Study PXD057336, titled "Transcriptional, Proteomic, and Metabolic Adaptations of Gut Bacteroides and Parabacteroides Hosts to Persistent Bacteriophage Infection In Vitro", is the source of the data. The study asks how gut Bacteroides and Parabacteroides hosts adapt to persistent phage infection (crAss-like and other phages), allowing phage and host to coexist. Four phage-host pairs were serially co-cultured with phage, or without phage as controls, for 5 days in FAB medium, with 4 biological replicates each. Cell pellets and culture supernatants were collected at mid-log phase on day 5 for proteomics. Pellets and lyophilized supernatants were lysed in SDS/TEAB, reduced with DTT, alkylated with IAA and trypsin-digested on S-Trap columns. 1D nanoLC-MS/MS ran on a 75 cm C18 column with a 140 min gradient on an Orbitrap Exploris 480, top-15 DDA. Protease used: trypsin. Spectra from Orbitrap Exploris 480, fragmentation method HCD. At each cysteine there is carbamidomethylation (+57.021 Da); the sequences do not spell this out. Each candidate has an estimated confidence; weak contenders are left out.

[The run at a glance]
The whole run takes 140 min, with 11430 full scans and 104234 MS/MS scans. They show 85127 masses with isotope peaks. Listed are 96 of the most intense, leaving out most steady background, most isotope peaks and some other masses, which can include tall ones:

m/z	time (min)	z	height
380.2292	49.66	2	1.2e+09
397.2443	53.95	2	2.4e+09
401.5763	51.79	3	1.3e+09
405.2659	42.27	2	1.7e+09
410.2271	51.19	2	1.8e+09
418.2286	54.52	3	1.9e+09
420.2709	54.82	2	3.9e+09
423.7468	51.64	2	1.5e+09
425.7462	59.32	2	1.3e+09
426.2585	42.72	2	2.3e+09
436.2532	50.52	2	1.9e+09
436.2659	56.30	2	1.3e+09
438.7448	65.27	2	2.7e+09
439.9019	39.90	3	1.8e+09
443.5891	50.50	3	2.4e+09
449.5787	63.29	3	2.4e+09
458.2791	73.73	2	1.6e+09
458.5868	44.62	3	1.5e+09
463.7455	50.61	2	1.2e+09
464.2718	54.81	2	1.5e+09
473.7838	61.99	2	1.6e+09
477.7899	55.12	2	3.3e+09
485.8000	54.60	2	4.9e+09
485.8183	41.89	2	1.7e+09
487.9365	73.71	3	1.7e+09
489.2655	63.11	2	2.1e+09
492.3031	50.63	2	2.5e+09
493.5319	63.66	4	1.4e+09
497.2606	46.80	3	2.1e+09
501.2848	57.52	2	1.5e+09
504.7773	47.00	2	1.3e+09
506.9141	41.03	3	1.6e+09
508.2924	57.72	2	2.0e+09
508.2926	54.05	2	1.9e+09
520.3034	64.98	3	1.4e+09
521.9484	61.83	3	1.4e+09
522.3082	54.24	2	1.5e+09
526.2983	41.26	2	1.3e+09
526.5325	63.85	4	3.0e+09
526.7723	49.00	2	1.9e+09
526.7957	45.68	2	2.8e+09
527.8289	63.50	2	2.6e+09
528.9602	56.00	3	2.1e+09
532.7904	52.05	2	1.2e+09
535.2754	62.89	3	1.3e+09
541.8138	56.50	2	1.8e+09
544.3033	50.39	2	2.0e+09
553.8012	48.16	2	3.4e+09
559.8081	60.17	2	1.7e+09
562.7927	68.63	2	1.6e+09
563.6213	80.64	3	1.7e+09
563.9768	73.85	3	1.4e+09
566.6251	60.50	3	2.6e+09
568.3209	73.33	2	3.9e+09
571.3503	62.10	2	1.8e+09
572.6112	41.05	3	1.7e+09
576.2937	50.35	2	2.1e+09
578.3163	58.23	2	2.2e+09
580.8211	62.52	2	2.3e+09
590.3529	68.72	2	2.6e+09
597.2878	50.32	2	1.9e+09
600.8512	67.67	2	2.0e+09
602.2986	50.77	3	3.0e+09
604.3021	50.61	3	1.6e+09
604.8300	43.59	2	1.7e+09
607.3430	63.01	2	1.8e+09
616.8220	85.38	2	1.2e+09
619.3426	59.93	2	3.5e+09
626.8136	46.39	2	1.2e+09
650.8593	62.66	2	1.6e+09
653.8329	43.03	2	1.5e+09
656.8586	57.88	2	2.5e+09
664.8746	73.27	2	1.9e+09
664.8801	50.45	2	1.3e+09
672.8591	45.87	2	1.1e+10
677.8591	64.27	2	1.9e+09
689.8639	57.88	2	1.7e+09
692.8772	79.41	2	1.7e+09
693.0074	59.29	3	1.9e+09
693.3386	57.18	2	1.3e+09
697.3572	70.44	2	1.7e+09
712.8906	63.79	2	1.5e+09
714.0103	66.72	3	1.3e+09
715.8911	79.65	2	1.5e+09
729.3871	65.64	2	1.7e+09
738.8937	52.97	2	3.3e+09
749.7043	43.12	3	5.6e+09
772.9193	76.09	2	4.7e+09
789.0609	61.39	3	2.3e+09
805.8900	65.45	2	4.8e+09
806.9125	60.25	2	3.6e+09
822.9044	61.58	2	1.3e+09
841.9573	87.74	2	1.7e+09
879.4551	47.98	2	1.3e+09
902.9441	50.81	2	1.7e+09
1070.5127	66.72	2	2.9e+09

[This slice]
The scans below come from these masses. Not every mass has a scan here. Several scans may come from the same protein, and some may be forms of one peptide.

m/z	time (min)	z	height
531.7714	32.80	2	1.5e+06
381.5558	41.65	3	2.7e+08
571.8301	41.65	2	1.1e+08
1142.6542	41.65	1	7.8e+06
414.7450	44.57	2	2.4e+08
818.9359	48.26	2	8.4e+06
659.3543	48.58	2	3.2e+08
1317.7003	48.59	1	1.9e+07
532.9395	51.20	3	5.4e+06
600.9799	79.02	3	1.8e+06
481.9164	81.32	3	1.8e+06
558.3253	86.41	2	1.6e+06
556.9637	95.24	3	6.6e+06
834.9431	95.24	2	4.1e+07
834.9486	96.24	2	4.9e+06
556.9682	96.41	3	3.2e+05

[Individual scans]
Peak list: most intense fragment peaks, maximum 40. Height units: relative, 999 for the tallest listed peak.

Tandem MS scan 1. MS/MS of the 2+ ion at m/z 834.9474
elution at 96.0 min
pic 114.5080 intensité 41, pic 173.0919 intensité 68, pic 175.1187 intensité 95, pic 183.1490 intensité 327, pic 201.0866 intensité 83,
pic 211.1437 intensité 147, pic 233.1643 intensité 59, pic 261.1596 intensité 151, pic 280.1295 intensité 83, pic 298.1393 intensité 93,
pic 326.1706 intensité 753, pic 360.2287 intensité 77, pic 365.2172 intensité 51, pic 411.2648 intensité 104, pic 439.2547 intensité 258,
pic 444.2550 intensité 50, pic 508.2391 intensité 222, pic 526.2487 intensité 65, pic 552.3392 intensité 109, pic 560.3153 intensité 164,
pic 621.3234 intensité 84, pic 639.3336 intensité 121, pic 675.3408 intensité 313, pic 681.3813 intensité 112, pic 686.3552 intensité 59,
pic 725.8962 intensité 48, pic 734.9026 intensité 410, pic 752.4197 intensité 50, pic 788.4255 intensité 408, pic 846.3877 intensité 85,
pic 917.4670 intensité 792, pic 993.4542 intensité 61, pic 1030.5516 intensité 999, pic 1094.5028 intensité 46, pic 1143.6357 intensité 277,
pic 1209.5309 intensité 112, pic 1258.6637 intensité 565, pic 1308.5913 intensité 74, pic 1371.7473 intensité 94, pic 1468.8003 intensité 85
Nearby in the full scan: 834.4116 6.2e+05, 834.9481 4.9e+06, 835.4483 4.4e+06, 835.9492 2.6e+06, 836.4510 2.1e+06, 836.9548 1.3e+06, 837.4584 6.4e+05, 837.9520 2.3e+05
Fragment assignments: a2 = 173.0919; y1 = 175.1187; int. PI-CO = 183.1490; b2 = 201.0866; int. PI = 211.1437; b3-H2O = 280.1295; b3 = 298.1393; int. PID = 326.1706; int. PIDI = 439.2547; b5-H2O = 508.2391; b5 = 526.2487; int. PIDIL = 552.3392; y5 = 560.3153; b6-H2O = 621.3234; b6 = 639.3336; y6 = 675.3408; int. PIDILE = 681.3813; y13-H2O++ = 725.8962; y13++ = 734.9026; b7 = 752.4197; y7 = 788.4255; y8 = 917.4670; y9 = 1030.5516; y10 = 1143.6357; y11 = 1258.6637; y12 = 1371.7473; y13 = 1468.8003
Sequences that fit: {"EAPIDILEIDNTAVR": "secure, 99%"}
Protein: methylmalonyl-CoA mutase (DWX27_18860, A0A3E4I5R5, Bacteroides intestinalis)

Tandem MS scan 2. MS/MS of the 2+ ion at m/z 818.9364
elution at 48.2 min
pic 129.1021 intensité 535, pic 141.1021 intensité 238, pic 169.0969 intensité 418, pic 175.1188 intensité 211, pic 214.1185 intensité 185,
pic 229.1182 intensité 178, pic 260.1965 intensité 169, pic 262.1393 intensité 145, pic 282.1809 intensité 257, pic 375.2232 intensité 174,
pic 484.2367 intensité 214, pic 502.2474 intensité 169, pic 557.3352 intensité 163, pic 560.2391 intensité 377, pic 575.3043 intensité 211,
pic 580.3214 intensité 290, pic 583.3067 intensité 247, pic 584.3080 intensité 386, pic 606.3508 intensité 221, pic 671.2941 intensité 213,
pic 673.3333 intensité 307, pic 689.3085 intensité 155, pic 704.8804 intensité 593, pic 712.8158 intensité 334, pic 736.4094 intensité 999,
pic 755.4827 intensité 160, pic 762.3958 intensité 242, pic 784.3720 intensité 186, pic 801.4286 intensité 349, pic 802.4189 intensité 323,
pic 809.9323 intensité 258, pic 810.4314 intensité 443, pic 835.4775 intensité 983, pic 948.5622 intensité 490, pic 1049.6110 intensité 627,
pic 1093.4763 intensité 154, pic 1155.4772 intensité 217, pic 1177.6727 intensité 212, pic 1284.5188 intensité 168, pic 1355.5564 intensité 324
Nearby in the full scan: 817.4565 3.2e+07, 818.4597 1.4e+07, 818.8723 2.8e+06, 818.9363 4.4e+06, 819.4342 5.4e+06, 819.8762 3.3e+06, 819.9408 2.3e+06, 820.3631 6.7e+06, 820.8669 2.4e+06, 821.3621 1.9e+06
Fragment assignments: y1 = 175.1188; int. VN = 214.1185; b2 = 229.1182; y4 = 580.3214; b7-H2O = 671.2941; b7 = 689.3085; y13++ = 704.8804; y6 = 736.4094; y14++ = 762.3958; p-H2O++ = 809.9323; p-H2O++ iso1 = 810.4314; y7 = 835.4775; y8 = 948.5622; y9 = 1049.6110; y10 = 1177.6727
Sequences that fit: {"IDSGSQTIVGVNKYR": "secure, 99%"}
Protein: methylmalonyl-CoA mutase (DWX27_18860, A0A3E4I5R5, Bacteroides intestinalis)

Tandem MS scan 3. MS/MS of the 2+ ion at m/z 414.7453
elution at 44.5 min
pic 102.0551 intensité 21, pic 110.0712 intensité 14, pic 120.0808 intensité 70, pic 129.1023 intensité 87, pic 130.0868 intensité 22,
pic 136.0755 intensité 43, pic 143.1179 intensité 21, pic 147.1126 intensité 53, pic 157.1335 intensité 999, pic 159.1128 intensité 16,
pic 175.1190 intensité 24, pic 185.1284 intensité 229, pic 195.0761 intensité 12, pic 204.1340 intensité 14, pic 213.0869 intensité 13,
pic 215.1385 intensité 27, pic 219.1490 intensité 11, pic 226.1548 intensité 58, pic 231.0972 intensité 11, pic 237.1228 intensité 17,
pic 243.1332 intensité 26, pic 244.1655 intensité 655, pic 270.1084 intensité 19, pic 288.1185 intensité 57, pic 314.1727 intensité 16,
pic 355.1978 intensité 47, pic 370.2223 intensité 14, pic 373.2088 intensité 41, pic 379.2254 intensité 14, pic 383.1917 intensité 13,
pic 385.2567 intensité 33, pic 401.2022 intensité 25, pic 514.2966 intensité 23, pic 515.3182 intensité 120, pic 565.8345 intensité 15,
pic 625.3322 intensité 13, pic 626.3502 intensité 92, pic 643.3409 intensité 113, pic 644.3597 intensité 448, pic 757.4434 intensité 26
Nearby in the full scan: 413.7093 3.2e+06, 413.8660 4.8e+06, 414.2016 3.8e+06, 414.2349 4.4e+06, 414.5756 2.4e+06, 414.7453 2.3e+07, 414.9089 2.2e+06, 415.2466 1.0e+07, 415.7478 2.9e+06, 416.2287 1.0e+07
Fragment assignments: E immonium = 102.0551; y1-H2O = 129.1023; y1-NH3 = 130.0868; y1 = 147.1126; a2 = 157.1335; b2 = 185.1284; int. ET-H2O = 213.0869; int. IE-CO = 215.1385; y2-H2O = 226.1548; int. ET = 231.0972; int. IE = 243.1332; y2 = 244.1655; int. ETG-H2O = 270.1084; int. ETG = 288.1185; b3 = 314.1727; y7-H2O++ = 370.2223; y7++ = 379.2254; int. IETG = 401.2022; y5 = 515.3182; y6-H2O = 626.3502; y6 = 644.3597; y7 = 757.4434
Sequences that fit: {"AIETGIPK": "favoured, 75%", "AIETGLPK": "outside chance, 25%"}
The I/L forms fit the peaks equally well.
Protein: methylmalonyl-CoA mutase (DWX27_18860, A0A3E4I5R5, Bacteroides intestinalis)

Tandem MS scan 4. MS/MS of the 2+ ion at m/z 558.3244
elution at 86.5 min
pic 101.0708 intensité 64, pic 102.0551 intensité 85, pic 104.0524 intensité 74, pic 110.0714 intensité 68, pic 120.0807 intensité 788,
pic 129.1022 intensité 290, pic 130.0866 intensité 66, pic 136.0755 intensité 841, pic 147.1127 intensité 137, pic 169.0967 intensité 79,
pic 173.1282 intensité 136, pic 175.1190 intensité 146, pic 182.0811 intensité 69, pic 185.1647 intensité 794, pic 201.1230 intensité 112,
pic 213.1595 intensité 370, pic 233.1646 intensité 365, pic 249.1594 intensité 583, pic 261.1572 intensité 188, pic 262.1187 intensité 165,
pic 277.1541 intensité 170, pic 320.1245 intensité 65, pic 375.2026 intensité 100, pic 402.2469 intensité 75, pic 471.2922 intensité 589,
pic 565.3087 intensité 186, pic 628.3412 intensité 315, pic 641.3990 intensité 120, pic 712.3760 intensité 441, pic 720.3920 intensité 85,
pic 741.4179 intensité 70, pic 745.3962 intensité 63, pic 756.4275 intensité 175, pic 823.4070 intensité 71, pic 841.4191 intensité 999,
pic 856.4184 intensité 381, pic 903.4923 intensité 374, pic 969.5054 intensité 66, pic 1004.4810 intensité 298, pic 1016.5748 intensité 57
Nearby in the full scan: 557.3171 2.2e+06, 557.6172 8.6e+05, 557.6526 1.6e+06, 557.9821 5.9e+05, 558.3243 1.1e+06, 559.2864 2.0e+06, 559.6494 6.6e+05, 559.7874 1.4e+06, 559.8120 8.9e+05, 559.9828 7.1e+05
Fragment assignments: F immonium = 120.0807; y1-H2O = 129.1022; y1-NH3 = 130.0866; y1 = 147.1127; a2 = 185.1647; b2 = 213.1595; y2 = 261.1572; int. FDG = 320.1245; y4 = 471.2922; y6 = 641.3990; y7 = 756.4275; y8 = 903.4923; y9 = 1016.5748
Sequences that fit: {"VLFDGIPLNK": "secure, 99%"}
Protein: methylmalonyl-CoA mutase (DWX27_18860, A0A3E4I5R5, Bacteroides intestinalis)

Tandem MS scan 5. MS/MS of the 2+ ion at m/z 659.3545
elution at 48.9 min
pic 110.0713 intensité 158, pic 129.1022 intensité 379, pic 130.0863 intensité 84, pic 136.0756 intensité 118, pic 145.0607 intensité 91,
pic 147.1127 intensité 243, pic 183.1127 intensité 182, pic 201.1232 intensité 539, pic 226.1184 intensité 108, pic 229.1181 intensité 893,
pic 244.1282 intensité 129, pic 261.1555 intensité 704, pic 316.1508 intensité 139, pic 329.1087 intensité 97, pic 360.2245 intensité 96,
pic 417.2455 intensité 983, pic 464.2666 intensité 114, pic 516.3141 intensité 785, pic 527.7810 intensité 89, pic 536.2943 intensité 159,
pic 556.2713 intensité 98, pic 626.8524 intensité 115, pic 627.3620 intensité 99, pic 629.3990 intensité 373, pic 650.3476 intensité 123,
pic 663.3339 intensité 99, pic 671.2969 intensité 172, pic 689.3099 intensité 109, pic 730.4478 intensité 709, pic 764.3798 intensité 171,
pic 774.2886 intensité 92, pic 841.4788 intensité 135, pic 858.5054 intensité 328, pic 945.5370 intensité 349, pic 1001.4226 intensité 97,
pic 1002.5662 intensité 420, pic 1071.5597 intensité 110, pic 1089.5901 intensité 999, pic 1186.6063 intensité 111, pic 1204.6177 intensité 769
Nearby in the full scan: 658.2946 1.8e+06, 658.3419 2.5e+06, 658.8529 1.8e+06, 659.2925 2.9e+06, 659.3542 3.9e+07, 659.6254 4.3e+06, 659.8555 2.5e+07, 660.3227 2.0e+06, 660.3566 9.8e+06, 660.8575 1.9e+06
Relative to scan 2, the neutral mass is about 319.16 Da lighter. Recurring here: scan 2's b2 and b7. Moved by the same mass: scan 2's y4 to 261.1555 (y2 here), y6 to 417.2455 (y4 here), y7 to 516.3141 (y5 here), y8 to 629.3990 (y6 here), y9 to 730.4478 (y7 here).
Fragment assignments: y1-H2O = 129.1022; y1-NH3 = 130.0863; int. SG = 145.0607; y1 = 147.1127; a2 = 201.1232; b2 = 229.1181; y2-NH3 = 244.1282; y2 = 261.1555; b3 = 316.1508; y3 = 360.2245; y4 = 417.2455; y9-H2O++ = 464.2666; y5 = 516.3141; y11-H2O++ = 536.2943; y6 = 629.3990; p-H2O++ = 650.3476; b7-H2O = 671.2969; b7 = 689.3099; y7 = 730.4478; y8-NH3 = 841.4788; y8 = 858.5054; y9 = 945.5370; y10 = 1002.5662; y11 = 1089.5901; y12-H2O = 1186.6063; y12 = 1204.6177
Sequences that fit: {"IDSGSQTIVGVNK": "secure, 99%"}
Protein: methylmalonyl-CoA mutase (DWX27_18860, A0A3E4I5R5, Bacteroides intestinalis)

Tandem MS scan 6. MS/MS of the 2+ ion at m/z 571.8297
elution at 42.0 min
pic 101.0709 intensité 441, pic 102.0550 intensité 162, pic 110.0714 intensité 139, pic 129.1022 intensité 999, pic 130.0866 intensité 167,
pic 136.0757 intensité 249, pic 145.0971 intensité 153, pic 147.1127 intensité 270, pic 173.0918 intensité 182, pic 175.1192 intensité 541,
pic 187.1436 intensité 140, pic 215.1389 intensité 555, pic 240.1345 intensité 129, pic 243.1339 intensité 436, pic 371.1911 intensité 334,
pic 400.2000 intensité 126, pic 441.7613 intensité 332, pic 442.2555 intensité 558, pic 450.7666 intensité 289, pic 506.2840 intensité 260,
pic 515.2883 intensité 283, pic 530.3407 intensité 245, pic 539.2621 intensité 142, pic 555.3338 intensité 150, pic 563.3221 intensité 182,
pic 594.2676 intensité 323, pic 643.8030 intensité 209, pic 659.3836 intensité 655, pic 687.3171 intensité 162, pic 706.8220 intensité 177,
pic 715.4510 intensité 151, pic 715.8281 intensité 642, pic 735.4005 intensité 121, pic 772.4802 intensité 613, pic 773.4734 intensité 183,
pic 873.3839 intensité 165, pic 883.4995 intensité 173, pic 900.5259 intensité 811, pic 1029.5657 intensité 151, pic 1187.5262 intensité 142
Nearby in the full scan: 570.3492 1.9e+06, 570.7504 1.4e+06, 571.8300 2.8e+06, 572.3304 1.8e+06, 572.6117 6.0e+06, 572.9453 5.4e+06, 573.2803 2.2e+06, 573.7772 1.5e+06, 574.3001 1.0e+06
Fragment assignments: Q immonium = 101.0709; E immonium = 102.0550; y1 = 175.1192; a2 = 215.1389; b2 = 243.1339; b3 = 371.1911; y7-H2O++ = 441.7613; y7-NH3++ = 442.2555; y7++ = 450.7666; y8-H2O++ = 506.2840; y8++ = 515.2883; y4 = 530.3407; p-NH3++ = 563.3221; y5 = 659.3836; y7-NH3 = 883.4995; y7 = 900.5259; y8 = 1029.5657
Sequences that fit: {"LEQIENLKR": "secure, 99%"}
Protein: methylmalonyl-CoA mutase (DWX27_18860, A0A3E4I5R5, Bacteroides intestinalis)

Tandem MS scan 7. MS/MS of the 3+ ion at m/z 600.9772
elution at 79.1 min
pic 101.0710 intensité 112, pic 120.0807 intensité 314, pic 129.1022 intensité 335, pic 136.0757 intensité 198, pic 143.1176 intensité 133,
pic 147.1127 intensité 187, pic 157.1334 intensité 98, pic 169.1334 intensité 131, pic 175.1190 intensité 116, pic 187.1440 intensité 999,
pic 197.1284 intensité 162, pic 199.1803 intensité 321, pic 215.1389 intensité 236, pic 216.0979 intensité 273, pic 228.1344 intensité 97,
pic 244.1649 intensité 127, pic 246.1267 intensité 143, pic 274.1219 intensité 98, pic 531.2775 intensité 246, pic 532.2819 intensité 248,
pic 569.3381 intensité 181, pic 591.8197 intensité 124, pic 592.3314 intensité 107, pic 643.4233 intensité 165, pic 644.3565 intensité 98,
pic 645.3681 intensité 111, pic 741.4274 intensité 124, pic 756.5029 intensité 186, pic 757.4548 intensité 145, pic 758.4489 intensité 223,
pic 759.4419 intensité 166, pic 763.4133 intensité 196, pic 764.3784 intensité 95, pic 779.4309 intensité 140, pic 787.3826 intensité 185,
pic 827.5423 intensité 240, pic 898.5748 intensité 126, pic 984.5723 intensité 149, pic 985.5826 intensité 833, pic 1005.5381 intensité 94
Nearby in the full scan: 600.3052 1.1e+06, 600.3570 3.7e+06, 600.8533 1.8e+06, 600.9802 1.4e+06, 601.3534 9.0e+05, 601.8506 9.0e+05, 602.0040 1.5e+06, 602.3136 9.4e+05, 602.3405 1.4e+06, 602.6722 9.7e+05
Fragment assignments: Q immonium = 101.0710; F immonium = 120.0807; y1-H2O = 129.1022; Y immonium = 136.0757; y1 = 147.1127; a2 = 199.1803; y2 = 244.1649; y13++ = 787.3826
Sequences that fit: {"IISDIFEYTSQKMPK via the M+1 peak": "uncertain, 55%", "anything else": "uncertain, 45%"}
Protein: methylmalonyl-CoA mutase (DWX27_18860, A0A3E4I5R5, Bacteroides intestinalis), if the peptide is right

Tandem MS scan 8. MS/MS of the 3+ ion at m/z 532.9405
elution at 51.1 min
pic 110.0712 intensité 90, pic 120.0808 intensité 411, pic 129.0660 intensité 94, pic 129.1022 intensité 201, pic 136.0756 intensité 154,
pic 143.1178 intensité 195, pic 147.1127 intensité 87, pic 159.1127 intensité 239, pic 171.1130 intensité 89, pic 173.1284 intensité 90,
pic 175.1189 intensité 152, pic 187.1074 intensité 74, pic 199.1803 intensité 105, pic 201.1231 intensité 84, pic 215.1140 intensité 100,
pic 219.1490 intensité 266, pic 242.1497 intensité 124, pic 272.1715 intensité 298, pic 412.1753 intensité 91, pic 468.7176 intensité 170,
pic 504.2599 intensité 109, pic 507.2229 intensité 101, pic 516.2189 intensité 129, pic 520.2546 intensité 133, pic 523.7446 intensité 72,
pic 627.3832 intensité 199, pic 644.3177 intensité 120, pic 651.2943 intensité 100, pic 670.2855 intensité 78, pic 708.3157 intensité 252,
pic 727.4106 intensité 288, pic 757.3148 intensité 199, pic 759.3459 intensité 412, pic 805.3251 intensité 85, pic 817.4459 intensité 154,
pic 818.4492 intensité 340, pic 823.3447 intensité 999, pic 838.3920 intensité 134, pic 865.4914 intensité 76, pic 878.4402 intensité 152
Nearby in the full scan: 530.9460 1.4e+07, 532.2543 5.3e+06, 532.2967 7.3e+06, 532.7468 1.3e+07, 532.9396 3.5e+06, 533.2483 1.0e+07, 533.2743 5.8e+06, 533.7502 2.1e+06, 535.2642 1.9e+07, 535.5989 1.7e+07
Fragment assignments: b2-NH3++ = 120.0808; y1-H2O = 129.1022; Y immonium = 136.0756; y1 = 147.1127; y4 = 507.2229; y5 = 670.2855; b7 = 727.4106; y6 = 757.3148
Sequences that fit: {"VRATLGEISYACEK": "probable, 90%"}
Protein: methylmalonyl-CoA mutase (DWX27_18860, A0A3E4I5R5, Bacteroides intestinalis)
Probably co-isolated: AGLNGMTM(+15.99)PR, 2+, precursor 532.25. Ions: b2 = 129.0660; y1 = 175.1189; b3 = 242.1497; y2 = 272.1715; y4 = 520.2546; y5 = 651.2943; y6 = 708.3157

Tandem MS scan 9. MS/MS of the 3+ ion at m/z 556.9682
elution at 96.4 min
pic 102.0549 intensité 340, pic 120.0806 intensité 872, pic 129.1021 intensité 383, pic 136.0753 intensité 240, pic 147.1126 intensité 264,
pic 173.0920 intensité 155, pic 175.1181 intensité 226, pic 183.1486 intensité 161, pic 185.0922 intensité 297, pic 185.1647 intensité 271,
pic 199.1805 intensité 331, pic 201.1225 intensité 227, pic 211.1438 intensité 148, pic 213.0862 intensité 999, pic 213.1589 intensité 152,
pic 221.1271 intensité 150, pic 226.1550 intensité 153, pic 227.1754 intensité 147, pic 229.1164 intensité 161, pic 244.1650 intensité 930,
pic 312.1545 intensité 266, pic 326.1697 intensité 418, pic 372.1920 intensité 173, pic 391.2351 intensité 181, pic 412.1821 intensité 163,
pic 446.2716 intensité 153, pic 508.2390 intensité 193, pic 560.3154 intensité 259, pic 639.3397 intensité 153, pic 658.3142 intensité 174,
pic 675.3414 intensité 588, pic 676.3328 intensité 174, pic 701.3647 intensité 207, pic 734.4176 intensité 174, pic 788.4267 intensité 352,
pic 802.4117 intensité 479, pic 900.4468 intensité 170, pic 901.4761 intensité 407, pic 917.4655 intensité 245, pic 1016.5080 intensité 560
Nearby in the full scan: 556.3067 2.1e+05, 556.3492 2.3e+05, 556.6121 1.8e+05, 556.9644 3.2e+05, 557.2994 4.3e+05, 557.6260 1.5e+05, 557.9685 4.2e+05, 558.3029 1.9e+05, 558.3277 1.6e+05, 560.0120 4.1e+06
The same neutral mass as scan 1, at another charge and at about the same time. Recurring here: scan 1's b6, y1, y5, y6, y7 and y8.
Fragment assignments: a1 = 102.0549; a2 = 173.0920; y1 = 175.1181; int. PID = 326.1697; y4 = 446.2716; b5-H2O = 508.2390; y5 = 560.3154; b6 = 639.3397; y6-NH3 = 658.3142; y6 = 675.3414; y7 = 788.4267; y8-NH3 = 900.4468; y8 = 917.4655
Sequences that fit: {"EAPIDILEIDNTAVR": "probable, 90%"}
Protein: methylmalonyl-CoA mutase (DWX27_18860, A0A3E4I5R5, Bacteroides intestinalis)

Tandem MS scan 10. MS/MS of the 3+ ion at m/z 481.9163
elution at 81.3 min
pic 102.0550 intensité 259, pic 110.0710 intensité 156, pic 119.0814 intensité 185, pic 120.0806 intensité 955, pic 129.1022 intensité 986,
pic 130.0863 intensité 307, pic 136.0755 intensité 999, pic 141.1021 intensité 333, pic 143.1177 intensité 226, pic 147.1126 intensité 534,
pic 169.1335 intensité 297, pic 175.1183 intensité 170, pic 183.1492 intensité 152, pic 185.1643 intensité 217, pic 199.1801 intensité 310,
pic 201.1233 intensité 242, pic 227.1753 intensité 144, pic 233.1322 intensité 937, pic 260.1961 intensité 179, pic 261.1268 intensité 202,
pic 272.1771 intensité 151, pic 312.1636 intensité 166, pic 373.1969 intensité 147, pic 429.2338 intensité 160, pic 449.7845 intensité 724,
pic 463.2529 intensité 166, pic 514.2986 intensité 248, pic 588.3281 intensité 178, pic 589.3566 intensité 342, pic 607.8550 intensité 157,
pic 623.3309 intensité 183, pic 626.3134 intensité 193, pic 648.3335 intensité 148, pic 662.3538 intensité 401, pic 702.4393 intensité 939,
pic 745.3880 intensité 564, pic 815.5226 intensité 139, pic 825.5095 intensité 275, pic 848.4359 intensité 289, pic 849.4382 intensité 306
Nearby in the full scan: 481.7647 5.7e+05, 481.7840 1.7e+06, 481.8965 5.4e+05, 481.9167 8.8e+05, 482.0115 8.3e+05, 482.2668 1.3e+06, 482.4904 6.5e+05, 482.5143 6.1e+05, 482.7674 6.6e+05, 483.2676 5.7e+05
Fragment assignments: E immonium = 102.0550; F immonium = 120.0806; y1-H2O = 129.1022; y1-NH3 = 130.0863; Y immonium = 136.0755; y1 = 147.1126; a2 = 199.1801; b2 = 227.1753; b4 = 429.2338; y4 = 463.2529; y5 = 626.3134
Sequences that fit: {"IISDIFEYTSQK": "probable, 90%"}
Protein: methylmalonyl-CoA mutase (DWX27_18860, A0A3E4I5R5, Bacteroides intestinalis)

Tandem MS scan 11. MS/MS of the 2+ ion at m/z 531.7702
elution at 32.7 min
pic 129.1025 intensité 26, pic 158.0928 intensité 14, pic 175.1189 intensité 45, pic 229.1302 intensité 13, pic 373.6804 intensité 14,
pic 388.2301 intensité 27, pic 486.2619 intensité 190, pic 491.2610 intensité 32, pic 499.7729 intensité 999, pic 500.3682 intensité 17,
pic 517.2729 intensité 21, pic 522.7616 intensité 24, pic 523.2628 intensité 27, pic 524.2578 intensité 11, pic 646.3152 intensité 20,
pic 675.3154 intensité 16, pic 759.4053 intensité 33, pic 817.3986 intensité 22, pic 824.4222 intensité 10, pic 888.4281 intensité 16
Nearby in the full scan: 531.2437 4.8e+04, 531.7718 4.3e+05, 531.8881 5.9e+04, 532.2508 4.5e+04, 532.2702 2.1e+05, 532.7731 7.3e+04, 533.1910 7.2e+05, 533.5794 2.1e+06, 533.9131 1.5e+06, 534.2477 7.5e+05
Fragment assignments: y1-NH3 = 158.0928; y1 = 175.1189; y2-NH3 = 229.1302; b6++ = 373.6804; y4 = 388.2301; p-CH4SO++ = 499.7729; y5 = 517.2729; p-H2O++ = 522.7616; p-NH3++ = 523.2628; y6 = 646.3152; b5 = 675.3154; y7 = 759.4053; b7 = 817.3986; b8 = 888.4281
Sequences that fit: {"M(+15.99)RIEEAAAR": "secure, 99%"}
Protein: methylmalonyl-CoA mutase (DWX27_18860, A0A3E4I5R5, Bacteroides intestinalis)

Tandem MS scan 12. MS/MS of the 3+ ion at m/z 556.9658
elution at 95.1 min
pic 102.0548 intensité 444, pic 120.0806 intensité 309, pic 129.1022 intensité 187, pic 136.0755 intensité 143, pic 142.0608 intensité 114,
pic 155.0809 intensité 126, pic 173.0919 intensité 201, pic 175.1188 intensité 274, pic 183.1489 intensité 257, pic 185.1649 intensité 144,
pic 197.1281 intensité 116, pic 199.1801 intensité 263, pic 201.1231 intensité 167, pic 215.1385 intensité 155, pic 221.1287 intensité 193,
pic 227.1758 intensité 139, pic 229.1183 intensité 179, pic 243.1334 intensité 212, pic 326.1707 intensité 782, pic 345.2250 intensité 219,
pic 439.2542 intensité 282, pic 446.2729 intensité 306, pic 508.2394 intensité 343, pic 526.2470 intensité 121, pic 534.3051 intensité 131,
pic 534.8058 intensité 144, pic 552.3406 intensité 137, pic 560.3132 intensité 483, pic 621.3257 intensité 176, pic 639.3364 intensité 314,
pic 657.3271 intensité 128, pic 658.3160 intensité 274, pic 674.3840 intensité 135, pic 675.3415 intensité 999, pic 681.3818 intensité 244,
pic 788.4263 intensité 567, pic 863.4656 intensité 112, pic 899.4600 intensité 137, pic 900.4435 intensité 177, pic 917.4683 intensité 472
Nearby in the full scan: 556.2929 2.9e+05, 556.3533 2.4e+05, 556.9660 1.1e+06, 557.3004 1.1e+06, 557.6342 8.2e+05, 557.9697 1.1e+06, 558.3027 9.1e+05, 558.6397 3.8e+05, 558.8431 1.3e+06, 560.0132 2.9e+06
Same neutral mass as scan 1, in a different charge state. Shared peaks include scan 1's b5, b6, y1, y5, y6, y7 and y8.
Fragment assignments: a1 = 102.0548; a2 = 173.0919; y1 = 175.1188; int. IL-CO = 199.1801; int. ID-CO = 201.1231; int. LE-CO = 215.1385; int. IL = 227.1758; int. ID = 229.1183; int. LE = 243.1334; int. PID = 326.1707; y3 = 345.2250; int. PIDI = 439.2542; y4 = 446.2729; b5-H2O = 508.2394; b5 = 526.2470; int. PIDIL = 552.3406; y5 = 560.3132; b6-H2O = 621.3257; b6 = 639.3364; y6-H2O = 657.3271; y6-NH3 = 658.3160; y6 = 675.3415; int. PIDILE = 681.3818; y7 = 788.4263; y8-H2O = 899.4600; y8-NH3 = 900.4435; y8 = 917.4683
Sequences that fit: {"EAPIDILEIDNTAVR": "secure, 99%"}
Protein: methylmalonyl-CoA mutase (DWX27_18860, A0A3E4I5R5, Bacteroides intestinalis)

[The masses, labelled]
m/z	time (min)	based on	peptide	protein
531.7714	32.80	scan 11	M(+15.99)RIEEAAAR	methylmalonyl-CoA mutase (A0A3E4I5R5)
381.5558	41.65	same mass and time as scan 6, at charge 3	LEQIENLKR	methylmalonyl-CoA mutase (A0A3E4I5R5)
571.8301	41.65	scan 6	LEQIENLKR	methylmalonyl-CoA mutase (A0A3E4I5R5)
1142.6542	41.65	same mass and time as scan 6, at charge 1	LEQIENLKR	methylmalonyl-CoA mutase (A0A3E4I5R5)
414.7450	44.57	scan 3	AIETGIPK (I or L uncertain)	methylmalonyl-CoA mutase (A0A3E4I5R5)
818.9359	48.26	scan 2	IDSGSQTIVGVNKYR	methylmalonyl-CoA mutase (A0A3E4I5R5)
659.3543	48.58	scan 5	IDSGSQTIVGVNK	methylmalonyl-CoA mutase (A0A3E4I5R5)
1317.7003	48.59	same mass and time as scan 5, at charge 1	IDSGSQTIVGVNK	methylmalonyl-CoA mutase (A0A3E4I5R5)
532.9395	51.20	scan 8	VRATLGEISYACEK	methylmalonyl-CoA mutase (A0A3E4I5R5)
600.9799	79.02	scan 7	IISDIFEYTSQKMPK via the M+1 peak (uncertain)	methylmalonyl-CoA mutase (A0A3E4I5R5), if the peptide is right
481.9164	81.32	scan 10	IISDIFEYTSQK	methylmalonyl-CoA mutase (A0A3E4I5R5)
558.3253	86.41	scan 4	VLFDGIPLNK	methylmalonyl-CoA mutase (A0A3E4I5R5)
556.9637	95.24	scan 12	EAPIDILEIDNTAVR	methylmalonyl-CoA mutase (A0A3E4I5R5)
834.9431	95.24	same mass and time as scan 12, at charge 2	EAPIDILEIDNTAVR	methylmalonyl-CoA mutase (A0A3E4I5R5)
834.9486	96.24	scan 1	EAPIDILEIDNTAVR	methylmalonyl-CoA mutase (A0A3E4I5R5)
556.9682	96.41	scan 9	EAPIDILEIDNTAVR	methylmalonyl-CoA mutase (A0A3E4I5R5)

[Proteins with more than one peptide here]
- Scans 1, 2, 3, 4, 5, 6, 8, 9, 10, 11 and 12: 9 peptides of methylmalonyl-CoA mutase (DWX27_18860, A0A3E4I5R5, Bacteroides intestinalis). These scans cover residues 145-154, 214-225, 430-446, 451-465, 469-492 and 530-543 of its 715 residues. Scan 7 may belong here too.